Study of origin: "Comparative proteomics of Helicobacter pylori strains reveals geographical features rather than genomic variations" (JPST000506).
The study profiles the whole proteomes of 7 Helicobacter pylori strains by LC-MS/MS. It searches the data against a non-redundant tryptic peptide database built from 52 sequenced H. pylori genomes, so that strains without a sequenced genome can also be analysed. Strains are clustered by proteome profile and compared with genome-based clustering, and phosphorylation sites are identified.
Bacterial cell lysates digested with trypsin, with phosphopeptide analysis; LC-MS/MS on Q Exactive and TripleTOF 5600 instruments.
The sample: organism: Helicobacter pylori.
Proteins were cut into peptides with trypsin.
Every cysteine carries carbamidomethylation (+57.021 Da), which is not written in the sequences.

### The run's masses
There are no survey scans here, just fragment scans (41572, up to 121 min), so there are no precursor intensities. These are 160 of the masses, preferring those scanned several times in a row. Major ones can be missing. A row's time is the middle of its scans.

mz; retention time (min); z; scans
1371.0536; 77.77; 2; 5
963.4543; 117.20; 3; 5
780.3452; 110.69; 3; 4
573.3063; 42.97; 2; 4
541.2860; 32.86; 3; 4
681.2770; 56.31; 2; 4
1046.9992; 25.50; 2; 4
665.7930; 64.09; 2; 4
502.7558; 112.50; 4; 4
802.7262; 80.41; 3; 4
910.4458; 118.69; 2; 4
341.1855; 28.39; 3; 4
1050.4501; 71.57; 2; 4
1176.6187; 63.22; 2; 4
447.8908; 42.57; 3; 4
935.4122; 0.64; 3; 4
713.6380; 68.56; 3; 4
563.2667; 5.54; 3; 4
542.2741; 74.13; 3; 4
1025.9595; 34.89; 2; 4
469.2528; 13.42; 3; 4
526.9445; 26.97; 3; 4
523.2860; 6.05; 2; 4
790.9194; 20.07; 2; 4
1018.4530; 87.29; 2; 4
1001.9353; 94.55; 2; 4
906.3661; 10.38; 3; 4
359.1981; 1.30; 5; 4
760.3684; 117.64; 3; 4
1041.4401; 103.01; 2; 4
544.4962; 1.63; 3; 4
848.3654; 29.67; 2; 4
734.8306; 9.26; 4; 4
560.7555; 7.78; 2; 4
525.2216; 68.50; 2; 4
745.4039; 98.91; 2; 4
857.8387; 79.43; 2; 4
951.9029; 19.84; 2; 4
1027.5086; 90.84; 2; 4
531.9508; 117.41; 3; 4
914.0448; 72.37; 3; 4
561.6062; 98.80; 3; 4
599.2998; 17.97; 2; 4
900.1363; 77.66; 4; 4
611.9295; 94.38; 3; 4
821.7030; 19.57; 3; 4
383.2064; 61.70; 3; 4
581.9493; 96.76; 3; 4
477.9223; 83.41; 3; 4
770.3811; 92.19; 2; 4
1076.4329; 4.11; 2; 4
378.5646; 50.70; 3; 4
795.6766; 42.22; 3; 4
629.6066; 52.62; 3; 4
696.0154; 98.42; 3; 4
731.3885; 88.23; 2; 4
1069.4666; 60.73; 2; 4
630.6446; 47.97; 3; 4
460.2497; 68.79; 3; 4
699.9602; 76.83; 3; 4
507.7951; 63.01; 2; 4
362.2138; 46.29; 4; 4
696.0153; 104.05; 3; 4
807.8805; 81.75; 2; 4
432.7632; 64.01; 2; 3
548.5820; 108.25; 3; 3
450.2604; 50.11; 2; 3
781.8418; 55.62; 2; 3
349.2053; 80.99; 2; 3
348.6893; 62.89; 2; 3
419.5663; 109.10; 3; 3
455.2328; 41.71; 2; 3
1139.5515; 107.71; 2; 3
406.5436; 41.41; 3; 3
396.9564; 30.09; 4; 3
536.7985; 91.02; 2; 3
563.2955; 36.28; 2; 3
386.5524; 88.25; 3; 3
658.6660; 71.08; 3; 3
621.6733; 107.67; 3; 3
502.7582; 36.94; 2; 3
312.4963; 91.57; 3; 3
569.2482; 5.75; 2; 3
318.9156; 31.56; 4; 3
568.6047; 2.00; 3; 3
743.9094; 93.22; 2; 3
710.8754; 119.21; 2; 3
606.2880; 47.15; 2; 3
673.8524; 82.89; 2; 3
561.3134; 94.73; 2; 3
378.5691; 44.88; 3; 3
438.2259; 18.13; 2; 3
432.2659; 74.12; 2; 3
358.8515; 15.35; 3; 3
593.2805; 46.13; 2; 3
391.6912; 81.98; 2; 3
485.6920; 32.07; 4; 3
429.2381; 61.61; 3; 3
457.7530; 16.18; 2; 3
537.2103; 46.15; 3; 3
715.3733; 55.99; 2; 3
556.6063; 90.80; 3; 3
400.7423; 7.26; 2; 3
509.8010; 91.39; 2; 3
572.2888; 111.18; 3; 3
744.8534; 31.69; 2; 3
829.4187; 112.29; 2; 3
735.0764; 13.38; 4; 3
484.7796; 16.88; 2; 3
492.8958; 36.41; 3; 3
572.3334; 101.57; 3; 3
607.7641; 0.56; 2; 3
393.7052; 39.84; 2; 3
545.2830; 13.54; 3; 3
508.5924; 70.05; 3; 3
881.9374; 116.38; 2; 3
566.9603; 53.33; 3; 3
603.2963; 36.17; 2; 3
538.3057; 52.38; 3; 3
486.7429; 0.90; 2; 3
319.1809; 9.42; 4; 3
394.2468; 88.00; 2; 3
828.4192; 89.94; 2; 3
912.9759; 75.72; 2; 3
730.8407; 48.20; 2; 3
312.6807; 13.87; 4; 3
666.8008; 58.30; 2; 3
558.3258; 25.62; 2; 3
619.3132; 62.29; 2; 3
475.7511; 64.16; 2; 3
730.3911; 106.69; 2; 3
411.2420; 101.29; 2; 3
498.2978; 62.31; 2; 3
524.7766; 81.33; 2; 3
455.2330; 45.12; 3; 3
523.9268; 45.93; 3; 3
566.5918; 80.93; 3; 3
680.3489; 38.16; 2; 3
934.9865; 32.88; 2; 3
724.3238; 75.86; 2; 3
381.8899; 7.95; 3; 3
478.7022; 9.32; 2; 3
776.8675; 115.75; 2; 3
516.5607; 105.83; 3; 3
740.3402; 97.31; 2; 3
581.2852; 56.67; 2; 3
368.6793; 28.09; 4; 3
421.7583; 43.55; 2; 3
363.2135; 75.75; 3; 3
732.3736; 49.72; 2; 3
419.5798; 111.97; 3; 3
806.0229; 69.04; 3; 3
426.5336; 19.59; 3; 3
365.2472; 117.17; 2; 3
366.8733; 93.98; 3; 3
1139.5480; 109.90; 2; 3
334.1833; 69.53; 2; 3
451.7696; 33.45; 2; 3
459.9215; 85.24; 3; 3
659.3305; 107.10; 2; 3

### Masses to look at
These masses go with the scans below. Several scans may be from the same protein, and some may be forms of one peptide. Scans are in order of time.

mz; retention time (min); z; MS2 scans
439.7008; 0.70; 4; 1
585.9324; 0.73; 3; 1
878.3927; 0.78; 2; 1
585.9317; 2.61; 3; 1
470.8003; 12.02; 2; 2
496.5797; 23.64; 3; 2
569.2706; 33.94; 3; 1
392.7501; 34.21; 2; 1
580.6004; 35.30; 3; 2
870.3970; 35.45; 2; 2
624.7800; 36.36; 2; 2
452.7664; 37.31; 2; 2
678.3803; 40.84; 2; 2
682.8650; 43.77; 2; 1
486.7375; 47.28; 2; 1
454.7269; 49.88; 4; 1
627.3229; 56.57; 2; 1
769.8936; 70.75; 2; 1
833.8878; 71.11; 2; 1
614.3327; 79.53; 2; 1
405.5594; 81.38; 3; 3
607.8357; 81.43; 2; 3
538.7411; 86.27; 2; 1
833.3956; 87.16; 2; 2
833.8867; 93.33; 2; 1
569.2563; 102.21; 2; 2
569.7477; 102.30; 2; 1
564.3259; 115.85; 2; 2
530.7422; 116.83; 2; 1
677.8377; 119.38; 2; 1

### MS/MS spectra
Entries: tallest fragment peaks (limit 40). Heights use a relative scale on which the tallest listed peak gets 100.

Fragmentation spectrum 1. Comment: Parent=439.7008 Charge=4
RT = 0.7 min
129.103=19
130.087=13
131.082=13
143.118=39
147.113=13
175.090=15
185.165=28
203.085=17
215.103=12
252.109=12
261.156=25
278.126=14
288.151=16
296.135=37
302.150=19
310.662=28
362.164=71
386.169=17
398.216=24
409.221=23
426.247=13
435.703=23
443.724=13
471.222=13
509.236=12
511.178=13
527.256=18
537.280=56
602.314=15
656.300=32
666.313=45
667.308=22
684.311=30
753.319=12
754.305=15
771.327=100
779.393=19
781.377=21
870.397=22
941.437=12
Match: SAHLQM[Oxidation]MAVDEEHNK
P(correct): 0.85
Runners-up: SAHLQMM[Oxidation]AVDEEHNK (0.15)
Peak labels (first sequence):
129.103=19 "y1-H2O"
130.087=13 "y1-NH3"
131.082=13 "y2 2+"
143.118=39 "none"
147.113=13 "y1"
175.090=15 "int. MA-CO"
185.165=28 "none"
203.085=17 "int. MA"
215.103=12 "int. VD"
252.109=12 "int. HN"
261.156=25 "y2"
278.126=14 "b3-H2O"
288.151=16 "none"
296.135=37 "b3"
302.150=19 "none"
310.662=28 "none"
362.164=71 "none"
386.169=17 "y6 2+"
398.216=24 "y3"
409.221=23 "b4"
426.247=13 "none"
435.703=23 "y7 2+"
443.724=13 "none"
471.222=13 "y8 2+"
509.236=12 "none"
511.178=13 "int. DEEH"
527.256=18 "y4"
537.280=56 "b5"
602.314=15 "none"
656.300=32 "y5"
666.313=45 "b6-H2O"
667.308=22 "none"
684.311=30 "b6"
753.319=12 "y6-H2O"
754.305=15 "y6-NH3"
771.327=100 "y6"
779.393=19 "none"
781.377=21 "none"
870.397=22 "y7"
941.437=12 "y8"

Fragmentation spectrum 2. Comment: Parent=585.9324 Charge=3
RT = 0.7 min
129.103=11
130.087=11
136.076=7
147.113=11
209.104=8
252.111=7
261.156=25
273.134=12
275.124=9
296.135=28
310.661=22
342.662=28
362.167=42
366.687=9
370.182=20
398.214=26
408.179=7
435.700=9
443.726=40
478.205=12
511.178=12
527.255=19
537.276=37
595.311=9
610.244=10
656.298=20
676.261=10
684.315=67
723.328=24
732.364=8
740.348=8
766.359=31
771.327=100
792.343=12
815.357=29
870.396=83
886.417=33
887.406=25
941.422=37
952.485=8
The same neutral mass as scan 1, in a different charge state and at about the same time. Recurring here: scan 1's y2, y3, y4, y5, y6, y7, y7 2+ and y8.
Match: SAHLQM[Oxidation]MAVDEEHNK
P(correct): 0.95
Peak labels:
129.103=11 "y1-H2O"
130.087=11 "y1-NH3"
136.076=7 "none"
147.113=11 "y1"
209.104=8 "int. AH"
252.111=7 "int. HN"
261.156=25 "y2"
273.134=12 "none"
275.124=9 "none"
296.135=28 "b3"
310.661=22 "none"
342.662=28 "b6 2+"
362.167=42 "none"
366.687=9 "none"
370.182=20 "none"
398.214=26 "y3"
408.179=7 "b7 2+"
435.700=9 "y7 2+"
443.726=40 "none"
478.205=12 "none"
511.178=12 "int. DEEH"
527.255=19 "y4"
537.276=37 "b5"
595.311=9 "none"
610.244=10 "none"
656.298=20 "y5"
676.261=10 "none"
684.315=67 "b6"
723.328=24 "none"
732.364=8 "none"
740.348=8 "none"
766.359=31 "none"
771.327=100 "y6"
792.343=12 "none"
815.357=29 "b7"
870.396=83 "y7"
886.417=33 "none"
887.406=25 "none"
941.422=37 "y8"
952.485=8 "none"

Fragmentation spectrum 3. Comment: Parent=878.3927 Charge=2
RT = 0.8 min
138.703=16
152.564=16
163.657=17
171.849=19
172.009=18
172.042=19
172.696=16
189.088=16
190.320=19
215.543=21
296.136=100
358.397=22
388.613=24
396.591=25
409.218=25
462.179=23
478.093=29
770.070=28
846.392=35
Match: SAHLQM[Oxidation]MAVDEEHNK
P(correct): 0.30
Runners-up: SAHLQMM[Oxidation]AVDEEHNK (0.30)
Peak labels (first sequence):
138.703=16 "none"
152.564=16 "none"
163.657=17 "none"
171.849=19 "none"
172.009=18 "none"
172.042=19 "none"
172.696=16 "none"
189.088=16 "none"
190.320=19 "none"
215.543=21 "none"
296.136=100 "b3"
358.397=22 "none"
388.613=24 "none"
396.591=25 "none"
409.218=25 "b4"
462.179=23 "none"
478.093=29 "none"
770.070=28 "none"
846.392=35 "precursor-CH4SO 2+"

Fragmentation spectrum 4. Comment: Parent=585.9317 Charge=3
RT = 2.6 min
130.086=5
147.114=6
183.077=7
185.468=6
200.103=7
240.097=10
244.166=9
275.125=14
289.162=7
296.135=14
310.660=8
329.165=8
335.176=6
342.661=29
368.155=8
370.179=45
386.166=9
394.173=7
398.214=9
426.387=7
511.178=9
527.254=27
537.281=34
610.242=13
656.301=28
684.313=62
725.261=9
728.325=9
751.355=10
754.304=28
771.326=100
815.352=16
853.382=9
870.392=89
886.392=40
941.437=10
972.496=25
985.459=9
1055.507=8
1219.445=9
Same neutral mass as scan 1, in a different charge state, but 2 min later. Shared peaks include that scan's y1, y3, y4, y5, y6, y6 2+, y7 and y8.
Match: SAHLQM[Oxidation]MAVDEEHNK
P(correct): 0.98
Peak labels:
130.086=5 "y1-NH3"
147.114=6 "y1"
183.077=7 "none"
185.468=6 "none"
200.103=7 "none"
240.097=10 "none"
244.166=9 "none"
275.125=14 "none"
289.162=7 "none"
296.135=14 "b3"
310.660=8 "none"
329.165=8 "none"
335.176=6 "none"
342.661=29 "b6 2+"
368.155=8 "none"
370.179=45 "none"
386.166=9 "y6 2+"
394.173=7 "none"
398.214=9 "y3"
426.387=7 "none"
511.178=9 "int. DEEH"
527.254=27 "y4"
537.281=34 "b5"
610.242=13 "none"
656.301=28 "y5"
684.313=62 "b6"
725.261=9 "none"
728.325=9 "none"
751.355=10 "b7-CH4SO"
754.304=28 "y6-NH3"
771.326=100 "y6"
815.352=16 "b7"
853.382=9 "none"
870.392=89 "y7"
886.392=40 "b8"
941.437=10 "y8"
972.496=25 "none"
985.459=9 "b9"
1055.507=8 "none"
1219.445=9 "none"

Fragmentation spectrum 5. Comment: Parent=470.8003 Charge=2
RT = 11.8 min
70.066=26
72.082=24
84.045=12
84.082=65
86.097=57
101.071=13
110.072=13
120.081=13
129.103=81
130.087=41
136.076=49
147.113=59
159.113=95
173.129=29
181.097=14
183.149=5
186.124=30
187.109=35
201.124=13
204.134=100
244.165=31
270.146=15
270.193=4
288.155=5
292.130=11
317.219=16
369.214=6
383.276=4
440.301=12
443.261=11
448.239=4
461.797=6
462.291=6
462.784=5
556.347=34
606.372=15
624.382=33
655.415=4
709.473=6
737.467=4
Match: RIIGPSLGK
P(correct): 0.99
Peak labels:
70.066=26 "immonium P"
72.082=24 "none"
84.045=12 "none"
84.082=65 "immonium K-NH3"
86.097=57 "immonium L/I"
101.071=13 "none"
110.072=13 "none"
120.081=13 "none"
129.103=81 "y1-H2O"
130.087=41 "y1-NH3"
136.076=49 "none"
147.113=59 "y1"
159.113=95 "none"
173.129=29 "int. SL-CO"
181.097=14 "none"
183.149=5 "none"
186.124=30 "y2-H2O"
187.109=35 "y2-NH3"
201.124=13 "int. SL"
204.134=100 "y2"
244.165=31 "none"
270.146=15 "none"
270.193=4 "b2"
288.155=5 "none"
292.130=11 "none"
317.219=16 "y3"
369.214=6 "none"
383.276=4 "b3"
440.301=12 "b4"
443.261=11 "none"
448.239=4 "none"
461.797=6 "precursor-H2O 2+"
462.291=6 "precursor-NH3 2+"
462.784=5 "none"
556.347=34 "none"
606.372=15 "b6-H2O"
624.382=33 "b6"
655.415=4 "none"
709.473=6 "a7"
737.467=4 "b7"
Another precursor seems to contribute: SVTVLAQPK, charge 2, m/z 471.78; its peaks: 244.165 [y2], 288.155 [b3], 443.261 [y4], 556.347 [y5], 655.415 [y6]

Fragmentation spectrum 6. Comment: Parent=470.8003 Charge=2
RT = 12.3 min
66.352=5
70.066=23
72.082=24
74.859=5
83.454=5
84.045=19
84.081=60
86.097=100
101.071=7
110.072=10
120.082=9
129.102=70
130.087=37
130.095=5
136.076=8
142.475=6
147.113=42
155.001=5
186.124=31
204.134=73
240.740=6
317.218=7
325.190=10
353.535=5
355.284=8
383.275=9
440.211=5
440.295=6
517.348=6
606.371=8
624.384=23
Same precursor as scan 5. Shared peaks include that scan's b3, b4, b6, y1, y2 and y3.
Match: RIIGPSLGK
P(correct): 0.99
Peak labels:
66.352=5 "none"
70.066=23 "immonium P"
72.082=24 "none"
74.859=5 "none"
83.454=5 "none"
84.045=19 "none"
84.081=60 "immonium K-NH3"
86.097=100 "immonium L/I"
101.071=7 "none"
110.072=10 "none"
120.082=9 "none"
129.102=70 "y1-H2O"
130.087=37 "y1-NH3"
130.095=5 "none"
136.076=8 "none"
142.475=6 "none"
147.113=42 "y1"
155.001=5 "none"
186.124=31 "y2-H2O"
204.134=73 "y2"
240.740=6 "none"
317.218=7 "y3"
325.190=10 "none"
353.535=5 "none"
355.284=8 "a3"
383.275=9 "b3"
440.211=5 "none"
440.295=6 "b4"
517.348=6 "none"
606.371=8 "b6-H2O"
624.384=23 "b6"

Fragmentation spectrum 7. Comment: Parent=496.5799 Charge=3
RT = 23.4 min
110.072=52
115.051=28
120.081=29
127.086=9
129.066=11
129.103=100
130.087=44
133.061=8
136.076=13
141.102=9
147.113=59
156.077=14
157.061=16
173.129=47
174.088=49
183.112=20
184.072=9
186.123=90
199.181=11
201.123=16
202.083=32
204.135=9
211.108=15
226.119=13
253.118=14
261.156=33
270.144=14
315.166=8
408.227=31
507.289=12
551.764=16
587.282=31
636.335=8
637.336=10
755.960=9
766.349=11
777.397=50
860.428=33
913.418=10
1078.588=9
Match: NSLANQSHEVFNK
P(correct): 0.99
Peak labels:
110.072=52 "immonium H"
115.051=28 "none"
120.081=29 "immonium F"
127.086=9 "none"
129.066=11 "none"
129.103=100 "y1-H2O"
130.087=44 "y1-NH3"
133.061=8 "none"
136.076=13 "none"
141.102=9 "none"
147.113=59 "y1"
156.077=14 "none"
157.061=16 "none"
173.129=47 "int. SL-CO"
174.088=49 "a2"
183.112=20 "int. SL-H2O"
184.072=9 "b2-H2O"
186.123=90 "none"
199.181=11 "none"
201.123=16 "int. SL"
202.083=32 "b2"
204.135=9 "none"
211.108=15 "none"
226.119=13 "none"
253.118=14 "none"
261.156=33 "y2"
270.144=14 "none"
315.166=8 "b3"
408.227=31 "y3"
507.289=12 "y4"
551.764=16 "y9 2+"
587.282=31 "y10 2+"
636.335=8 "y5"
637.336=10 "none"
755.960=9 "none"
766.349=11 "none"
777.397=50 "none"
860.428=33 "y7"
913.418=10 "none"
1078.588=9 "none"

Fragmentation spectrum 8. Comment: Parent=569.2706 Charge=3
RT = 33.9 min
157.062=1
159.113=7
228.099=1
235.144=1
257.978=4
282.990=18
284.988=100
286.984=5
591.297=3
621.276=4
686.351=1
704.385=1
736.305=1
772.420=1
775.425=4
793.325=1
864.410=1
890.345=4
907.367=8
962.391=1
Match: none found

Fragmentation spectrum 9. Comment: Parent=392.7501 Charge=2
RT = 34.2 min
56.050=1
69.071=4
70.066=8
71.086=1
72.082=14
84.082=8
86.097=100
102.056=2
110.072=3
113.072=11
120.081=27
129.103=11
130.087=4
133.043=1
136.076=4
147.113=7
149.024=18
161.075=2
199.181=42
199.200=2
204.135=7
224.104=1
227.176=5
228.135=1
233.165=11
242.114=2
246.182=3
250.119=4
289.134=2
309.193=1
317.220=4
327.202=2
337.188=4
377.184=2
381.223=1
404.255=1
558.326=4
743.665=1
Compared with scan 5, this peptide measures about 156.10 Da lighter. Shared peaks include that scan's y1, y2 and y3. Moved by the same mass: scan 5's b3 to 227.176 (b2 here).
Match: IIGPSLGK
P(correct): 0.99
Peak labels:
56.050=1 "none"
69.071=4 "none"
70.066=8 "immonium P"
71.086=1 "none"
72.082=14 "none"
84.082=8 "immonium K-NH3"
86.097=100 "immonium L/I"
102.056=2 "none"
110.072=3 "none"
113.072=11 "none"
120.081=27 "none"
129.103=11 "y1-H2O"
130.087=4 "y1-NH3"
133.043=1 "none"
136.076=4 "none"
147.113=7 "y1"
149.024=18 "none"
161.075=2 "none"
199.181=42 "a2"
199.200=2 "none"
204.135=7 "y2"
224.104=1 "int. GPS-H2O"
227.176=5 "b2"
228.135=1 "none"
233.165=11 "none"
242.114=2 "int. GPS"
246.182=3 "none"
250.119=4 "none"
289.134=2 "none"
309.193=1 "none"
317.220=4 "y3"
327.202=2 "y7-H2O 2+"
337.188=4 "none"
377.184=2 "none"
381.223=1 "none"
404.255=1 "y4"
558.326=4 "y6"
743.665=1 "none"

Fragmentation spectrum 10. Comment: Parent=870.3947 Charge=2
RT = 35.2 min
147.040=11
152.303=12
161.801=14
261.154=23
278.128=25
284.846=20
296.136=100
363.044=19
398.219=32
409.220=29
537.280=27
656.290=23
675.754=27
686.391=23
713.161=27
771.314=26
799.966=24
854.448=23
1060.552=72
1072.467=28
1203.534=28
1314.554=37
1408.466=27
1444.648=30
Compared with scan 4, this peptide measures about 16.00 Da lighter. Shared peaks include scan 4's b3, b5, y3, y5 and y6.
Match: SAHLQMMAVDEEHNK
P(correct): 0.99
Peak labels:
147.040=11 "none"
152.303=12 "none"
161.801=14 "none"
261.154=23 "y2"
278.128=25 "b3-H2O"
284.846=20 "none"
296.136=100 "b3"
363.044=19 "none"
398.219=32 "y3"
409.220=29 "b4"
537.280=27 "b5"
656.290=23 "y5"
675.754=27 "none"
686.391=23 "none"
713.161=27 "none"
771.314=26 "y6"
799.966=24 "none"
854.448=23 "none"
1060.552=72 "none"
1072.467=28 "y9"
1203.534=28 "y10"
1314.554=37 "y11-NH3"
1408.466=27 "none"
1444.648=30 "y12"

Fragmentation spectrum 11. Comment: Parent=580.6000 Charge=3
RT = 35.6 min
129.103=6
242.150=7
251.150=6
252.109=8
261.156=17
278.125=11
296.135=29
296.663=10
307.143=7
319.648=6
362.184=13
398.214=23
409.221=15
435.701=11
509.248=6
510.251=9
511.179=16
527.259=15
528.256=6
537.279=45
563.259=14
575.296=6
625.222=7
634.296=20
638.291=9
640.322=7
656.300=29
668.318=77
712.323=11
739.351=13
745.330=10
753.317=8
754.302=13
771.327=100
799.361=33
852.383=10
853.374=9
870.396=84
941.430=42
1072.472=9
Same neutral mass as scan 10, at another charge and at about the same time. The peaks in common include that scan's b3, b4, b5, y2, y3, y5, y6 and y9.
Match: SAHLQMMAVDEEHNK
P(correct): 0.99
Peak labels:
129.103=6 "y1-H2O"
242.150=7 "int. LQ"
251.150=6 "int. HL"
252.109=8 "int. HN"
261.156=17 "y2"
278.125=11 "b3-H2O"
296.135=29 "b3"
296.663=10 "none"
307.143=7 "none"
319.648=6 "y5-H2O 2+"
362.184=13 "none"
398.214=23 "y3"
409.221=15 "b4"
435.701=11 "b8 2+"
509.248=6 "y4-H2O"
510.251=9 "int. HLQM"
511.179=16 "int. DEEH"
527.259=15 "y4"
528.256=6 "none"
537.279=45 "b5"
563.259=14 "none"
575.296=6 "none"
625.222=7 "none"
634.296=20 "none"
638.291=9 "y5-H2O"
640.322=7 "a6"
656.300=29 "y5"
668.318=77 "b6"
712.323=11 "none"
739.351=13 "none"
745.330=10 "none"
753.317=8 "y6-H2O"
754.302=13 "y6-NH3"
771.327=100 "y6"
799.361=33 "b7"
852.383=10 "b8-H2O"
853.374=9 "b8-NH3"
870.396=84 "b8"
941.430=42 "y8"
1072.472=9 "y9"

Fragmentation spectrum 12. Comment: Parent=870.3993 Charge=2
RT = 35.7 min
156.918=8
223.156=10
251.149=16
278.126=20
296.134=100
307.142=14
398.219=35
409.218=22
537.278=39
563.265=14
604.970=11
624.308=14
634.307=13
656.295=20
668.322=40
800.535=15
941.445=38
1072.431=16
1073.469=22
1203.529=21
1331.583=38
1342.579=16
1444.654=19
The same neutral mass as scan 11, in a different charge state and at about the same time. Shared peaks include scan 11's b3, b4, b5, b6, y3, y5 and y8.
Match: SAHLQMMAVDEEHNK
P(correct): 0.99
Peak labels:
156.918=8 "none"
223.156=10 "int. HL-CO"
251.149=16 "int. HL"
278.126=20 "b3-H2O"
296.134=100 "b3"
307.142=14 "none"
398.219=35 "y3"
409.218=22 "b4"
537.278=39 "b5"
563.265=14 "none"
604.970=11 "none"
624.308=14 "none"
634.307=13 "none"
656.295=20 "y5"
668.322=40 "b6"
800.535=15 "none"
941.445=38 "y8"
1072.431=16 "none"
1073.469=22 "none"
1203.529=21 "y10"
1331.583=38 "y11"
1342.579=16 "b12"
1444.654=19 "y12"

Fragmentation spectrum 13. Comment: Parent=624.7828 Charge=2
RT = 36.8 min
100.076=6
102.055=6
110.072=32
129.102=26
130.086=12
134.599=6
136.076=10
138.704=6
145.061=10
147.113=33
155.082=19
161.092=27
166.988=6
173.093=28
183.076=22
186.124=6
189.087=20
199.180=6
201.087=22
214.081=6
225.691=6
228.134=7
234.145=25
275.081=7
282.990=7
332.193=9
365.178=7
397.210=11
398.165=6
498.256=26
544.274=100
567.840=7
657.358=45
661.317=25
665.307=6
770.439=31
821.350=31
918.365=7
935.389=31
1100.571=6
Match: EALNCYTYSK
P(correct): 0.99
Peak labels:
100.076=6 "none"
102.055=6 "a1"
110.072=32 "none"
129.102=26 "y1-H2O"
130.086=12 "y1-NH3"
134.599=6 "none"
136.076=10 "immonium Y"
138.704=6 "none"
145.061=10 "none"
147.113=33 "y1"
155.082=19 "none"
161.092=27 "none"
166.988=6 "none"
173.093=28 "a2"
183.076=22 "b2-H2O"
186.124=6 "none"
189.087=20 "none"
199.180=6 "none"
201.087=22 "b2"
214.081=6 "none"
225.691=6 "none"
228.134=7 "int. LN"
234.145=25 "y2"
275.081=7 "int. NC"
282.990=7 "none"
332.193=9 "none"
365.178=7 "none"
397.210=11 "y3"
398.165=6 "none"
498.256=26 "y4"
544.274=100 "none"
567.840=7 "none"
657.358=45 "none"
661.317=25 "y5"
665.307=6 "none"
770.439=31 "none"
821.350=31 "y6"
918.365=7 "y7-NH3"
935.389=31 "y7"
1100.571=6 "none"

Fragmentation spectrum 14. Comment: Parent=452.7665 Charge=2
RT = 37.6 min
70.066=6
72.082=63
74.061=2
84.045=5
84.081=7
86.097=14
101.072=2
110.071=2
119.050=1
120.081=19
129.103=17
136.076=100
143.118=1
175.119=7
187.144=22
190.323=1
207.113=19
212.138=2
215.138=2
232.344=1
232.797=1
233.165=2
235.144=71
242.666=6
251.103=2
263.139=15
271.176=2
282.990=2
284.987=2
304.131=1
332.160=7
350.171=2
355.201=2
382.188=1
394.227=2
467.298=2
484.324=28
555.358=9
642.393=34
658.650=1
Match: VYSAPVIR
P(correct): 0.95
Peak labels:
70.066=6 "immonium P"
72.082=63 "immonium V"
74.061=2 "none"
84.045=5 "none"
84.081=7 "none"
86.097=14 "immonium L/I"
101.072=2 "none"
110.071=2 "none"
119.050=1 "none"
120.081=19 "none"
129.103=17 "none"
136.076=100 "immonium Y"
143.118=1 "none"
175.119=7 "y1"
187.144=22 "none"
190.323=1 "none"
207.113=19 "none"
212.138=2 "none"
215.138=2 "none"
232.344=1 "none"
232.797=1 "none"
233.165=2 "none"
235.144=71 "a2"
242.666=6 "y4 2+"
251.103=2 "int. YS"
263.139=15 "b2"
271.176=2 "y2-NH3"
282.990=2 "none"
284.987=2 "none"
304.131=1 "none"
332.160=7 "b3-H2O"
350.171=2 "b3"
355.201=2 "none"
382.188=1 "none"
394.227=2 "y7-H2O 2+"
467.298=2 "y4-NH3"
484.324=28 "y4"
555.358=9 "y5"
642.393=34 "y6"
658.650=1 "none"

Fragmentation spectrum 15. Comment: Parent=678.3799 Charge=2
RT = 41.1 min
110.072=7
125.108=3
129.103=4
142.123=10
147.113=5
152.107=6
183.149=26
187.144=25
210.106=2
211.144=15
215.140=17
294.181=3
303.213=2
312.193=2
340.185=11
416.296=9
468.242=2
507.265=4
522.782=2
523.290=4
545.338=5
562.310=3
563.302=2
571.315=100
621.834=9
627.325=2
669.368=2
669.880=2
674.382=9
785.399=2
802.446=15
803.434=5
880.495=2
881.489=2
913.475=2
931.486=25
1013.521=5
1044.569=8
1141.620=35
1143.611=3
Match: LTPLEQEELRK
P(correct): 0.99
Peak labels:
110.072=7 "none"
125.108=3 "none"
129.103=4 "y1-H2O"
142.123=10 "none"
147.113=5 "y1"
152.107=6 "none"
183.149=26 "int. PL-CO"
187.144=25 "a2"
210.106=2 "none"
211.144=15 "int. PL"
215.140=17 "b2"
294.181=3 "b3-H2O"
303.213=2 "y2"
312.193=2 "b3"
340.185=11 "int. PLE"
416.296=9 "y3"
468.242=2 "int. PLEQ"
507.265=4 "none"
522.782=2 "y8 2+"
523.290=4 "none"
545.338=5 "y4"
562.310=3 "y9-H2O 2+"
563.302=2 "none"
571.315=100 "y9 2+"
621.834=9 "y10 2+"
627.325=2 "none"
669.368=2 "precursor-H2O 2+"
669.880=2 "precursor-NH3 2+"
674.382=9 "y5"
785.399=2 "none"
802.446=15 "y6"
803.434=5 "none"
880.495=2 "none"
881.489=2 "none"
913.475=2 "y7-H2O"
931.486=25 "y7"
1013.521=5 "none"
1044.569=8 "y8"
1141.620=35 "y9"
1143.611=3 "none"

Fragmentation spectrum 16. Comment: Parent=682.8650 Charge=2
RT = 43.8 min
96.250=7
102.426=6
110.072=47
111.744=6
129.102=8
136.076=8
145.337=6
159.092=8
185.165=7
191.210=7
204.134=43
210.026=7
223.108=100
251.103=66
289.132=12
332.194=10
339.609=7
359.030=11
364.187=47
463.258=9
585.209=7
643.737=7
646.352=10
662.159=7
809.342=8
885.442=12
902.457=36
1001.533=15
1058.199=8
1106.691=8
Match: SYLVQQNSIQGK
P(correct): 0.99
Peak labels:
96.250=7 "none"
102.426=6 "none"
110.072=47 "none"
111.744=6 "none"
129.102=8 "y1-H2O"
136.076=8 "immonium Y"
145.337=6 "none"
159.092=8 "none"
185.165=7 "none"
191.210=7 "none"
204.134=43 "y2"
210.026=7 "none"
223.108=100 "a2"
251.103=66 "b2"
289.132=12 "none"
332.194=10 "y3"
339.609=7 "none"
359.030=11 "none"
364.187=47 "b3"
463.258=9 "b4"
585.209=7 "none"
643.737=7 "none"
646.352=10 "y6"
662.159=7 "none"
809.342=8 "none"
885.442=12 "y8-NH3"
902.457=36 "y8"
1001.533=15 "y9"
1058.199=8 "none"
1106.691=8 "none"

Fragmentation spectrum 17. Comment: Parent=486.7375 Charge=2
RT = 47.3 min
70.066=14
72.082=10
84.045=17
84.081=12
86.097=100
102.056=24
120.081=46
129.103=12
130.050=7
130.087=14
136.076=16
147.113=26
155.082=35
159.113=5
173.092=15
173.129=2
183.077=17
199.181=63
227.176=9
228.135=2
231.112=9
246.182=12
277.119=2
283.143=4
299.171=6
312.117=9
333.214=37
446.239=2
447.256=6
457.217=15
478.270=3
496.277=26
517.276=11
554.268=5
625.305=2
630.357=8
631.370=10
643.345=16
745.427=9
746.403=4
Match: EAEFYSVK
P(correct): 0.99
Peak labels:
70.066=14 "none"
72.082=10 "immonium V"
84.045=17 "immonium E-H2O"
84.081=12 "immonium K-NH3"
86.097=100 "none"
102.056=24 "a1"
120.081=46 "immonium F"
129.103=12 "y1-H2O"
130.050=7 "none"
130.087=14 "y1-NH3"
136.076=16 "immonium Y"
147.113=26 "y1"
155.082=35 "none"
159.113=5 "none"
173.092=15 "a2"
173.129=2 "none"
183.077=17 "b2-H2O"
199.181=63 "none"
227.176=9 "none"
228.135=2 "none"
231.112=9 "none"
246.182=12 "y2"
277.119=2 "int. EF"
283.143=4 "none"
299.171=6 "none"
312.117=9 "b3-H2O"
333.214=37 "y3"
446.239=2 "none"
447.256=6 "none"
457.217=15 "none"
478.270=3 "y4-H2O"
496.277=26 "y4"
517.276=11 "none"
554.268=5 "none"
625.305=2 "none"
630.357=8 "none"
631.370=10 "none"
643.345=16 "y5"
745.427=9 "none"
746.403=4 "none"
Another precursor seems to contribute: RQGDPASLIANNAK, charge 3, m/z 485.60; its peaks: 446.239 [y4], 457.217 [b4], 517.276 [y5], 554.268 [b5], 625.305 [b6], 630.357 [y6]

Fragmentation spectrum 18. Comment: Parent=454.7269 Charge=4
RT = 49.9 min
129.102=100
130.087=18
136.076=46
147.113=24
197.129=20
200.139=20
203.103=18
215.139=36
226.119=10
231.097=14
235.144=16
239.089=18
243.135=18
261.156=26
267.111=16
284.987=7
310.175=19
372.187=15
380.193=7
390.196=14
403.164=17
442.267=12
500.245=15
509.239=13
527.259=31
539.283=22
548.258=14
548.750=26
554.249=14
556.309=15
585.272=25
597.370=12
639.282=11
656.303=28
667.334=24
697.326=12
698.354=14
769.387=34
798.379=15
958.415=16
Match: AKLENFNTEIEHENK
P(correct): 0.99
Peak labels:
129.102=100 "y1-H2O"
130.087=18 "y1-NH3"
136.076=46 "none"
147.113=24 "y1"
197.129=20 "none"
200.139=20 "b2"
203.103=18 "int. TE-CO"
215.139=36 "int. LE-CO"
226.119=10 "none"
231.097=14 "int. TE"
235.144=16 "none"
239.089=18 "none"
243.135=18 "int. LE"
261.156=26 "y2"
267.111=16 "int. EH"
284.987=7 "none"
310.175=19 "none"
372.187=15 "y3-H2O"
380.193=7 "int. IEH"
390.196=14 "y3"
403.164=17 "none"
442.267=12 "b4"
500.245=15 "y8 2+"
509.239=13 "int. EIEH"
527.259=31 "y4"
539.283=22 "b5-NH3"
548.258=14 "y9-H2O 2+"
548.750=26 "y9-NH3 2+"
554.249=14 "none"
556.309=15 "b5"
585.272=25 "none"
597.370=12 "none"
639.282=11 "y5-NH3"
656.303=28 "y5"
667.334=24 "none"
697.326=12 "none"
698.354=14 "none"
769.387=34 "y6"
798.379=15 "none"
958.415=16 "none"

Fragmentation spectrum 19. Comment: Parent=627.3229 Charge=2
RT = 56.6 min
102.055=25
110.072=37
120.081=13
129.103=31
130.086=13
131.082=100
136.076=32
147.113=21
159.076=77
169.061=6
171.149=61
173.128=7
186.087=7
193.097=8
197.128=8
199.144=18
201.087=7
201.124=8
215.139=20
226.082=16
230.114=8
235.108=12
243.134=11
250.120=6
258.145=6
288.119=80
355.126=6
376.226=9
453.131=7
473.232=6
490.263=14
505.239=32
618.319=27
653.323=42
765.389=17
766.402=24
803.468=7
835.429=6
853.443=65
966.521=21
Match: SAEISLYNTQK
P(correct): 0.99
Peak labels:
102.055=25 "immonium E"
110.072=37 "none"
120.081=13 "none"
129.103=31 "y1-H2O"
130.086=13 "y1-NH3"
131.082=100 "a2"
136.076=32 "immonium Y"
147.113=21 "y1"
159.076=77 "b2"
169.061=6 "none"
171.149=61 "none"
173.128=7 "int. IS-CO"
186.087=7 "none"
193.097=8 "none"
197.128=8 "none"
199.144=18 "none"
201.087=7 "int. AE"
201.124=8 "int. IS"
215.139=20 "int. EI-CO"
226.082=16 "none"
230.114=8 "int. TQ"
235.108=12 "none"
243.134=11 "int. EI"
250.120=6 "none"
258.145=6 "y2-NH3"
288.119=80 "b3"
355.126=6 "none"
376.226=9 "y3"
453.131=7 "none"
473.232=6 "y4-NH3"
490.263=14 "y4"
505.239=32 "none"
618.319=27 "precursor-H2O 2+"
653.323=42 "y5"
765.389=17 "none"
766.402=24 "y6"
803.468=7 "none"
835.429=6 "y7-H2O"
853.443=65 "y7"
966.521=21 "y8"

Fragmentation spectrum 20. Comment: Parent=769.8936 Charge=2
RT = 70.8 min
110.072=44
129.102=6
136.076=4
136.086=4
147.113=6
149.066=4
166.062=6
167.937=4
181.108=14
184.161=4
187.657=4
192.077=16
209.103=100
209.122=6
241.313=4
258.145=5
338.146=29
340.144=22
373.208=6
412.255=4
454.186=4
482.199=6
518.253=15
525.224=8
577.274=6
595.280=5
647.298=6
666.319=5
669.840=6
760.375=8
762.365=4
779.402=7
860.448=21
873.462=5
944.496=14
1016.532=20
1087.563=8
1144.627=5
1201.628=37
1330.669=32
Match: AHEGSIALLENQEK
P(correct): 0.99
Peak labels:
110.072=44 "immonium H"
129.102=6 "y1-H2O"
136.076=4 "none"
136.086=4 "none"
147.113=6 "y1"
149.066=4 "none"
166.062=6 "none"
167.937=4 "none"
181.108=14 "a2"
184.161=4 "none"
187.657=4 "none"
192.077=16 "none"
209.103=100 "b2"
209.122=6 "none"
241.313=4 "none"
258.145=5 "y2-H2O"
338.146=29 "b3"
340.144=22 "none"
373.208=6 "none"
412.255=4 "none"
454.186=4 "none"
482.199=6 "b5"
518.253=15 "y4"
525.224=8 "none"
577.274=6 "b6-H2O"
595.280=5 "b6"
647.298=6 "y5"
666.319=5 "b7"
669.840=6 "none"
760.375=8 "y6"
762.365=4 "none"
779.402=7 "b8"
860.448=21 "none"
873.462=5 "y7"
944.496=14 "y8"
1016.532=20 "none"
1087.563=8 "none"
1144.627=5 "y10"
1201.628=37 "y11"
1330.669=32 "y12"
Another precursor seems to contribute: MAHNAGVSVEAELGR, charge 2, m/z 770.88; its peaks: 340.144 [b3], 454.186 [b4], 525.224 [b5], 860.448 [y8], 1016.532 [y10], 1087.563 [y11]

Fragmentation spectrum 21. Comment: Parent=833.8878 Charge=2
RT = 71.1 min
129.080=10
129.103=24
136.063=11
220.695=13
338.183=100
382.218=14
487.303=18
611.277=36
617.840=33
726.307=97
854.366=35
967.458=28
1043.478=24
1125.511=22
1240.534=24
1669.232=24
Match: IANGADSALQN[Deamidated]ASDYR
P(correct): 0.90
Peak labels:
129.080=10 "none"
129.103=24 "none"
136.063=11 "none"
220.695=13 "none"
338.183=100 "y2"
382.218=14 "none"
487.303=18 "none"
611.277=36 "y5"
617.840=33 "none"
726.307=97 "y6"
854.366=35 "y7"
967.458=28 "y8"
1043.478=24 "none"
1125.511=22 "y10"
1240.534=24 "y11"
1669.232=24 "none"

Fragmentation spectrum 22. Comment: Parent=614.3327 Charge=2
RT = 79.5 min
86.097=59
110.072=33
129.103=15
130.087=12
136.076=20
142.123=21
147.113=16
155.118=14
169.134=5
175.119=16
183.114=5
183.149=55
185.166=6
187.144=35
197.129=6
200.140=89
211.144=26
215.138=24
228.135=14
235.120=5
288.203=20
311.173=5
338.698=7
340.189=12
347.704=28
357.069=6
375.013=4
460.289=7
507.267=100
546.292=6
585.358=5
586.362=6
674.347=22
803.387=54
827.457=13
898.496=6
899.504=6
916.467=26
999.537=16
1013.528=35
Compared with scan 15, this peptide measures about 128.09 Da lighter. Shared peaks include that scan's b2. Moved by the same mass: scan 15's y2 to 175.119 (y1 here), y3 to 288.203 (y2 here), y5 to 546.292 (y4 here), y6 to 674.347 (y5 here), y7 to 803.387 (y6 here).
Match: LTPLEQEELR
P(correct): 0.99
Peak labels:
86.097=59 "immonium L/I"
110.072=33 "none"
129.103=15 "none"
130.087=12 "none"
136.076=20 "none"
142.123=21 "none"
147.113=16 "none"
155.118=14 "none"
169.134=5 "none"
175.119=16 "y1"
183.114=5 "none"
183.149=55 "int. PL-CO"
185.166=6 "none"
187.144=35 "a2"
197.129=6 "b2-H2O"
200.140=89 "none"
211.144=26 "int. PL"
215.138=24 "b2"
228.135=14 "none"
235.120=5 "none"
288.203=20 "y2"
311.173=5 "none"
338.698=7 "none"
340.189=12 "int. PLE"
347.704=28 "none"
357.069=6 "none"
375.013=4 "none"
460.289=7 "none"
507.267=100 "y8 2+"
546.292=6 "y4"
585.358=5 "none"
586.362=6 "none"
674.347=22 "y5"
803.387=54 "y6"
827.457=13 "none"
898.496=6 "none"
899.504=6 "none"
916.467=26 "y7"
999.537=16 "none"
1013.528=35 "y8"

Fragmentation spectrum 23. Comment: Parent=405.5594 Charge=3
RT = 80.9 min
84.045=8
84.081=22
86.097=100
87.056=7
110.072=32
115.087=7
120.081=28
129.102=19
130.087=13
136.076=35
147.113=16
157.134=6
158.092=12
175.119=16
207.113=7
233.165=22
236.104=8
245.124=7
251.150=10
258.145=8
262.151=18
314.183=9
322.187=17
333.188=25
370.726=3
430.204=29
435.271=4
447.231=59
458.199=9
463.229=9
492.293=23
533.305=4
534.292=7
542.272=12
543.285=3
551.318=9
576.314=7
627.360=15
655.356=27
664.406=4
Match: AIHLGYINASR
P(correct): 0.99
Peak labels:
84.045=8 "none"
84.081=22 "none"
86.097=100 "immonium L/I"
87.056=7 "immonium N"
110.072=32 "immonium H"
115.087=7 "none"
120.081=28 "none"
129.102=19 "none"
130.087=13 "none"
136.076=35 "immonium Y"
147.113=16 "none"
157.134=6 "a2"
158.092=12 "y1-NH3"
175.119=16 "y1"
207.113=7 "none"
233.165=22 "none"
236.104=8 "none"
245.124=7 "y2-NH3"
251.150=10 "int. IH"
258.145=8 "none"
262.151=18 "y2"
314.183=9 "none"
322.187=17 "b3"
333.188=25 "y3"
370.726=3 "none"
430.204=29 "y4-NH3"
435.271=4 "b4"
447.231=59 "y4"
458.199=9 "none"
463.229=9 "none"
492.293=23 "b5"
533.305=4 "none"
534.292=7 "none"
542.272=12 "none"
543.285=3 "y5-NH3"
551.318=9 "none"
576.314=7 "none"
627.360=15 "a6"
655.356=27 "b6"
664.406=4 "none"

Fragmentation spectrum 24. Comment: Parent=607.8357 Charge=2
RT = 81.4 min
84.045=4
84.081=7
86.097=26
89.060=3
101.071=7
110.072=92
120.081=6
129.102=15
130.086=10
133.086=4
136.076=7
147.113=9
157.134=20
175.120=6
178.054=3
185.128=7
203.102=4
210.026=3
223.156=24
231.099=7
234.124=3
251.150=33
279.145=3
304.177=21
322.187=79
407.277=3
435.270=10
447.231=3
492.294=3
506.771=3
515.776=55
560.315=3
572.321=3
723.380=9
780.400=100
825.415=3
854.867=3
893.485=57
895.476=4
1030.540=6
Same neutral mass as scan 23, in a different charge state. Recurring here: that scan's b3, b4, b5, y1 and y4.
Match: AIHLGYINASR
P(correct): 0.99
Peak labels:
84.045=4 "none"
84.081=7 "none"
86.097=26 "immonium L/I"
89.060=3 "none"
101.071=7 "none"
110.072=92 "immonium H"
120.081=6 "none"
129.102=15 "none"
130.086=10 "none"
133.086=4 "none"
136.076=7 "immonium Y"
147.113=9 "none"
157.134=20 "a2"
175.120=6 "y1"
178.054=3 "none"
185.128=7 "b2"
203.102=4 "none"
210.026=3 "none"
223.156=24 "int. IH-CO"
231.099=7 "none"
234.124=3 "none"
251.150=33 "int. IH"
279.145=3 "none"
304.177=21 "b3-H2O"
322.187=79 "b3"
407.277=3 "a4"
435.270=10 "b4"
447.231=3 "y4"
492.294=3 "b5"
506.771=3 "y9-H2O 2+"
515.776=55 "y9 2+"
560.315=3 "y5"
572.321=3 "y10 2+"
723.380=9 "y6"
780.400=100 "y7"
825.415=3 "none"
854.867=3 "none"
893.485=57 "y8"
895.476=4 "none"
1030.540=6 "y9"

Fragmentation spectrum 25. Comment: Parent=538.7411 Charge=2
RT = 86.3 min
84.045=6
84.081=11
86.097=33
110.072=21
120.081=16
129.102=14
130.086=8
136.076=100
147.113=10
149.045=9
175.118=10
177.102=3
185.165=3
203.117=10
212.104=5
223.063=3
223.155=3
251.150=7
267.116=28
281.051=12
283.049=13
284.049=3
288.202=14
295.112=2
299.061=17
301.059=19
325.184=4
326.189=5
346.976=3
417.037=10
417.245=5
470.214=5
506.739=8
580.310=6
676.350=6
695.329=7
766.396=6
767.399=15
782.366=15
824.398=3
Match: M[Oxidation]FSDYELR
P(correct): 0.99
Peak labels:
84.045=6 "immonium E-H2O"
84.081=11 "none"
86.097=33 "immonium L/I"
110.072=21 "none"
120.081=16 "immonium F"
129.102=14 "none"
130.086=8 "none"
136.076=100 "immonium Y"
147.113=10 "none"
149.045=9 "none"
175.118=10 "y1"
177.102=3 "none"
185.165=3 "none"
203.117=10 "none"
212.104=5 "none"
223.063=3 "none"
223.155=3 "none"
251.150=7 "none"
267.116=28 "a2"
281.051=12 "none"
283.049=13 "none"
284.049=3 "none"
288.202=14 "y2"
295.112=2 "b2"
299.061=17 "none"
301.059=19 "none"
325.184=4 "none"
326.189=5 "none"
346.976=3 "none"
417.037=10 "none"
417.245=5 "y3"
470.214=5 "none"
506.739=8 "precursor-CH4SO 2+"
580.310=6 "y4"
676.350=6 "none"
695.329=7 "y5"
766.396=6 "none"
767.399=15 "none"
782.366=15 "y6"
824.398=3 "none"

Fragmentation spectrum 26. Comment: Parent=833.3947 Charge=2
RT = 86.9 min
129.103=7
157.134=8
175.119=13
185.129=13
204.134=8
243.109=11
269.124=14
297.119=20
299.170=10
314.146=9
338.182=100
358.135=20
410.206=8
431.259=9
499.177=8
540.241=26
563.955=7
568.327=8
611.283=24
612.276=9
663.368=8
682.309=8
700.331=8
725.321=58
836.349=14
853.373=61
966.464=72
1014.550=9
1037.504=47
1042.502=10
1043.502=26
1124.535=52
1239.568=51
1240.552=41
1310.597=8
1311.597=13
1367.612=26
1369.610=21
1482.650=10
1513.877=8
Relative to scan 21, this peptide measures about 0.99 Da lighter. The peaks in common include that scan's y2 and y5. Moved by the same mass: scan 21's y6 to 725.321, y7 to 853.373, y8 to 966.464, y10 to 1124.535, y11 to 1239.568.
Match: IANGADSALQNASDYR
P(correct): 0.99
Peak labels:
129.103=7 "none"
157.134=8 "a2"
175.119=13 "y1"
185.129=13 "b2"
204.134=8 "none"
243.109=11 "int. QN"
269.124=14 "none"
297.119=20 "none"
299.170=10 "b3"
314.146=9 "int. QNA"
338.182=100 "y2"
358.135=20 "int. NGAD"
410.206=8 "b5-NH3"
431.259=9 "none"
499.177=8 "none"
540.241=26 "y4"
563.955=7 "none"
568.327=8 "none"
611.283=24 "y5"
612.276=9 "none"
663.368=8 "none"
682.309=8 "b8-H2O"
700.331=8 "b8"
725.321=58 "y6"
836.349=14 "y7-NH3"
853.373=61 "y7"
966.464=72 "y8"
1014.550=9 "none"
1037.504=47 "y9"
1042.502=10 "none"
1043.502=26 "none"
1124.535=52 "y10"
1239.568=51 "y11"
1240.552=41 "none"
1310.597=8 "y12"
1311.597=13 "b14-NH3"
1367.612=26 "y13"
1369.610=21 "none"
1482.650=10 "none"
1513.877=8 "none"

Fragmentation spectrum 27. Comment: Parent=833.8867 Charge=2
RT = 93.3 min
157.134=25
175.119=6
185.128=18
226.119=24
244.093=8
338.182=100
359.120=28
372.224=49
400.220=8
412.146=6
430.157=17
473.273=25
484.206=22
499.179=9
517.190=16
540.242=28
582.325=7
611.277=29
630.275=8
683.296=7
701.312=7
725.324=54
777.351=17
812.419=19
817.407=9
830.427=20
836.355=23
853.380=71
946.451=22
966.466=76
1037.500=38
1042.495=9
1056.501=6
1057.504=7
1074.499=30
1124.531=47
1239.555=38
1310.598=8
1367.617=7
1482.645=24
Relative to scan 26, this peptide measures about 0.98 Da heavier. Shared peaks include scan 26's y6, y7, y8, y9, y10, y11, y12 and y13. Shifted by that mass: scan 26's b8 to 701.312.
Match: IAN[Deamidated]GADSALQNASDYR
P(correct): 0.99
Peak labels:
157.134=25 "a2"
175.119=6 "y1"
185.128=18 "b2"
226.119=24 "none"
244.093=8 "int. AN[Deamidated]G"
338.182=100 "y2"
359.120=28 "int. N[Deamidated]GAD"
372.224=49 "none"
400.220=8 "int. SALQ"
412.146=6 "none"
430.157=17 "none"
473.273=25 "none"
484.206=22 "none"
499.179=9 "none"
517.190=16 "none"
540.242=28 "y4"
582.325=7 "none"
611.277=29 "y5"
630.275=8 "b7"
683.296=7 "b8-H2O"
701.312=7 "b8"
725.324=54 "y6"
777.351=17 "y15 2+"
812.419=19 "none"
817.407=9 "none"
830.427=20 "none"
836.355=23 "y7-NH3"
853.380=71 "y7"
946.451=22 "none"
966.466=76 "y8"
1037.500=38 "y9"
1042.495=9 "none"
1056.501=6 "b11"
1057.504=7 "b11 M+1"
1074.499=30 "none"
1124.531=47 "y10"
1239.555=38 "y11"
1310.598=8 "y12"
1367.617=7 "y13"
1482.645=24 "y14"

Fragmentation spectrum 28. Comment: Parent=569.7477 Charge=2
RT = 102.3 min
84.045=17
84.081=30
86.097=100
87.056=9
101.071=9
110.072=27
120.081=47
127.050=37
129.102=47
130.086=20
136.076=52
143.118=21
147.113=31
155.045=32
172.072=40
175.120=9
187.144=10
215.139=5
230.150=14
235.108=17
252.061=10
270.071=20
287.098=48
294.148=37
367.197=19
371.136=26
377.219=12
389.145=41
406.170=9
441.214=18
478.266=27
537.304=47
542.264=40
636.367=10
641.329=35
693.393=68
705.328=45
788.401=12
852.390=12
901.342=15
Match: GDNFYTFM[Oxidation]K
P(correct): 0.98
Peak labels:
84.045=17 "none"
84.081=30 "immonium K-NH3"
86.097=100 "none"
87.056=9 "immonium N"
101.071=9 "none"
110.072=27 "none"
120.081=47 "immonium F"
127.050=37 "none"
129.102=47 "y1-H2O"
130.086=20 "y1-NH3"
136.076=52 "immonium Y"
143.118=21 "none"
147.113=31 "y1"
155.045=32 "b2-H2O"
172.072=40 "none"
175.120=9 "none"
187.144=10 "none"
215.139=5 "none"
230.150=14 "y2-CH4SO"
235.108=17 "none"
252.061=10 "none"
270.071=20 "b3-NH3"
287.098=48 "b3"
294.148=37 "y2"
367.197=19 "none"
371.136=26 "none"
377.219=12 "y3-CH4SO"
389.145=41 "none"
406.170=9 "none"
441.214=18 "y3"
478.266=27 "y4-CH4SO"
537.304=47 "none"
542.264=40 "y4"
636.367=10 "none"
641.329=35 "y5-CH4SO"
693.393=68 "none"
705.328=45 "y5"
788.401=12 "y6-CH4SO"
852.390=12 "y6"
901.342=15 "none"

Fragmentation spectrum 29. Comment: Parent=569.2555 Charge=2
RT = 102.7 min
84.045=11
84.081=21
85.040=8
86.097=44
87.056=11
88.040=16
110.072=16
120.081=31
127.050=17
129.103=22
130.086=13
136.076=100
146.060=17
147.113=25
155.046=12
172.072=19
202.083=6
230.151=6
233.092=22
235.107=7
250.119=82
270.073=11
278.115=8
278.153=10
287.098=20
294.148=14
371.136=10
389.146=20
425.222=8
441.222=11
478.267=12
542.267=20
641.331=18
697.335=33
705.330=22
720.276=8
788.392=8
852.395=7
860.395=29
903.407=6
Match: GNNFYTFM[Oxidation]K
P(correct): 0.99
Peak labels:
84.045=11 "none"
84.081=21 "immonium K-NH3"
85.040=8 "none"
86.097=44 "none"
87.056=11 "immonium N"
88.040=16 "none"
110.072=16 "none"
120.081=31 "immonium F"
127.050=17 "none"
129.103=22 "y1-H2O"
130.086=13 "y1-NH3"
136.076=100 "immonium Y"
146.060=17 "none"
147.113=25 "y1"
155.046=12 "b2-NH3"
172.072=19 "b2"
202.083=6 "none"
230.151=6 "y2-CH4SO"
233.092=22 "none"
235.107=7 "none"
250.119=82 "none"
270.073=11 "none"
278.115=8 "none"
278.153=10 "none"
287.098=20 "none"
294.148=14 "y2"
371.136=10 "none"
389.146=20 "none"
425.222=8 "none"
441.222=11 "y3"
478.267=12 "y4-CH4SO"
542.267=20 "y4"
641.331=18 "y5-CH4SO"
697.335=33 "none"
705.330=22 "y5"
720.276=8 "none"
788.392=8 "none"
852.395=7 "y6"
860.395=29 "none"
903.407=6 "none"

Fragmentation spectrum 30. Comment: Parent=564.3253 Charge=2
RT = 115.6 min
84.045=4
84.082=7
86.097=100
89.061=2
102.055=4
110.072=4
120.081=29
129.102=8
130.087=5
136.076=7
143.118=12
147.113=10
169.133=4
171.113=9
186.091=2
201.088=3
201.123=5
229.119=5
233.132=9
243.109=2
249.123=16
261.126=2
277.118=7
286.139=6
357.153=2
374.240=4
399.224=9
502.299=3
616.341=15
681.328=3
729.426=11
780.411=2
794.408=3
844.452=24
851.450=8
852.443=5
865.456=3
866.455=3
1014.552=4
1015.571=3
Match: IGIDINQNLK
P(correct): 0.99
Peak labels:
84.045=4 "immonium Q-NH3"
84.082=7 "immonium K-NH3"
86.097=100 "immonium L/I"
89.061=2 "none"
102.055=4 "none"
110.072=4 "none"
120.081=29 "none"
129.102=8 "y1-H2O"
130.087=5 "y1-NH3"
136.076=7 "none"
143.118=12 "a2"
147.113=10 "y1"
169.133=4 "none"
171.113=9 "b2"
186.091=2 "none"
201.088=3 "none"
201.123=5 "int. ID-CO"
229.119=5 "int. ID"
233.132=9 "none"
243.109=2 "int. NQ"
249.123=16 "none"
261.126=2 "none"
277.118=7 "none"
286.139=6 "int. GID"
357.153=2 "int. NQN"
374.240=4 "y3"
399.224=9 "b4"
502.299=3 "y4"
616.341=15 "y5"
681.328=3 "none"
729.426=11 "y6"
780.411=2 "none"
794.408=3 "none"
844.452=24 "y7"
851.450=8 "none"
852.443=5 "none"
865.456=3 "none"
866.455=3 "none"
1014.552=4 "y9"
1015.571=3 "none"

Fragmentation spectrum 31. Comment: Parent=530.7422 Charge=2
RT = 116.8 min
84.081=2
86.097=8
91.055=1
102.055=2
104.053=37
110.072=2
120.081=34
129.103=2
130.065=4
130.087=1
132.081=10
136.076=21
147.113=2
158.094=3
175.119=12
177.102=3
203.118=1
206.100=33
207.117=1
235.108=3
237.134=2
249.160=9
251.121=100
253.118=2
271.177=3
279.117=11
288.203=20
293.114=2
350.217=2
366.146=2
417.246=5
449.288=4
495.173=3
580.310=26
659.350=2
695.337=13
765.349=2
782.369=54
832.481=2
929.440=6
Compared with scan 25, this peptide measures about 16.00 Da lighter. The peaks in common include scan 25's y1, y2, y3, y4, y5 and y6. Shifted by that mass: that scan's b2 to 279.117.
Match: MFSDYELR
P(correct): 0.99
Peak labels:
84.081=2 "none"
86.097=8 "immonium L/I"
91.055=1 "none"
102.055=2 "immonium E"
104.053=37 "immonium M"
110.072=2 "none"
120.081=34 "immonium F"
129.103=2 "none"
130.065=4 "none"
130.087=1 "none"
132.081=10 "none"
136.076=21 "immonium Y"
147.113=2 "none"
158.094=3 "y1-NH3"
175.119=12 "y1"
177.102=3 "none"
203.118=1 "none"
206.100=33 "none"
207.117=1 "none"
235.108=3 "int. FS"
237.134=2 "none"
249.160=9 "none"
251.121=100 "a2"
253.118=2 "none"
271.177=3 "y2-NH3"
279.117=11 "b2"
288.203=20 "y2"
293.114=2 "int. YE"
350.217=2 "none"
366.146=2 "b3"
417.246=5 "y3"
449.288=4 "none"
495.173=3 "int. SDYE"
580.310=26 "y4"
659.350=2 "none"
695.337=13 "y5"
765.349=2 "y6-NH3"
782.369=54 "y6"
832.481=2 "none"
929.440=6 "y7"

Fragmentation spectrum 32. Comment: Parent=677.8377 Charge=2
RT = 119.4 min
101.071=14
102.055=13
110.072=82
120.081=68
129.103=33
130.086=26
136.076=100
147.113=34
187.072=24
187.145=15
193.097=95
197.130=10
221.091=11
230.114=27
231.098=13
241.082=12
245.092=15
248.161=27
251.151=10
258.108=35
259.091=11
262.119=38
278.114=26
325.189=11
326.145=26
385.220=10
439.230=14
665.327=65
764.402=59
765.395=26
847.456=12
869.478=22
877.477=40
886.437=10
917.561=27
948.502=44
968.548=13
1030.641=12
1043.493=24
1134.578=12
Match: GYGEALVTNMATK
P(correct): 0.99
Peak labels:
101.071=14 "none"
102.055=13 "immonium E"
110.072=82 "none"
120.081=68 "none"
129.103=33 "y1-H2O"
130.086=26 "y1-NH3"
136.076=100 "immonium Y"
147.113=34 "y1"
187.072=24 "int. GE"
187.145=15 "none"
193.097=95 "a2"
197.130=10 "none"
221.091=11 "b2"
230.114=27 "none"
231.098=13 "none"
241.082=12 "none"
245.092=15 "none"
248.161=27 "y2"
251.151=10 "none"
258.108=35 "int. GEA"
259.091=11 "none"
262.119=38 "none"
278.114=26 "b3"
325.189=11 "none"
326.145=26 "none"
385.220=10 "none"
439.230=14 "none"
665.327=65 "y6"
764.402=59 "y7"
765.395=26 "none"
847.456=12 "none"
869.478=22 "none"
877.477=40 "y8"
886.437=10 "none"
917.561=27 "none"
948.502=44 "y9"
968.548=13 "none"
1030.641=12 "none"
1043.493=24 "none"
1134.578=12 "y11"

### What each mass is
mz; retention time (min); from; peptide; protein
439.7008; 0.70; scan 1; SAHLQM[Oxidation]MAVDEEHNK (site uncertain); secD
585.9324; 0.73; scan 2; SAHLQM[Oxidation]MAVDEEHNK; secD
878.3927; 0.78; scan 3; SAHLQM[Oxidation]MAVDEEHNK (only a guess); secD, if the peptide is right
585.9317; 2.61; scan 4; SAHLQM[Oxidation]MAVDEEHNK; secD
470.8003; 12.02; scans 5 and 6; RIIGPSLGK; secD
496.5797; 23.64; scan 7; NSLANQSHEVFNK; flgS
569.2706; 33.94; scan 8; unlabelled; -
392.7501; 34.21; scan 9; IIGPSLGK; secD
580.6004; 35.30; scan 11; SAHLQMMAVDEEHNK; secD
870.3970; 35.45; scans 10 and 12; SAHLQMMAVDEEHNK; secD
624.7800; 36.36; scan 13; EALNCYTYSK; flgS
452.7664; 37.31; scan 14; VYSAPVIR; secD
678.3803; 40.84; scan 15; LTPLEQEELRK; secD
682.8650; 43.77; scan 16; SYLVQQNSIQGK; flgS
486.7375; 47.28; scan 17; EAEFYSVK; a variant or close relative of secD
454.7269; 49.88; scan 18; AKLENFNTEIEHENK; flgS
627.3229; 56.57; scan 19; SAEISLYNTQK; ynaI (or a close relative)
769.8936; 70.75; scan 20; AHEGSIALLENQEK; flgS
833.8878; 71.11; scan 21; IANGADSALQN[Deamidated]ASDYR; ynaI
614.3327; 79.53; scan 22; LTPLEQEELR; secD
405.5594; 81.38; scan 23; AIHLGYINASR; secD
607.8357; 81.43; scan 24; AIHLGYINASR; secD
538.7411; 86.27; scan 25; M[Oxidation]FSDYELR; ynaI (or a close relative)
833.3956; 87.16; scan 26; IANGADSALQNASDYR; ynaI
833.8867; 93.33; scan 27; IAN[Deamidated]GADSALQNASDYR; ynaI
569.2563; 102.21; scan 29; GNNFYTFM[Oxidation]K; a variant or close relative of ynaI
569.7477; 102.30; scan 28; GDNFYTFM[Oxidation]K; ynaI
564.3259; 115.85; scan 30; IGIDINQNLK; ynaI (or a close relative)
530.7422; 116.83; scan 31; MFSDYELR; ynaI (or a close relative)
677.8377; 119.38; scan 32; GYGEALVTNMATK; ynaI

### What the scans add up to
- Scans 1, 2, 4, 5, 6, 9, 10, 11, 12, 14, 15, 17, 22, 23 and 24: 8 peptides of Protein translocase subunit SecD (secD, O26074) or of its close relatives. Scan 3 may belong here too.
- Scans 7, 13, 16, 18 and 20: 5 peptides of Sensor histidine kinase FlgS (flgS, O25026). These scans cover residues 112-151, 250-259 and 358-371 of its 381 residues.
- Scans 19, 21, 25, 26, 27, 28, 29, 30, 31 and 32: 7 peptides of Low conductance mechanosensitive channel YnaI (ynaI, A0A2R4LCB7) or of its close relatives.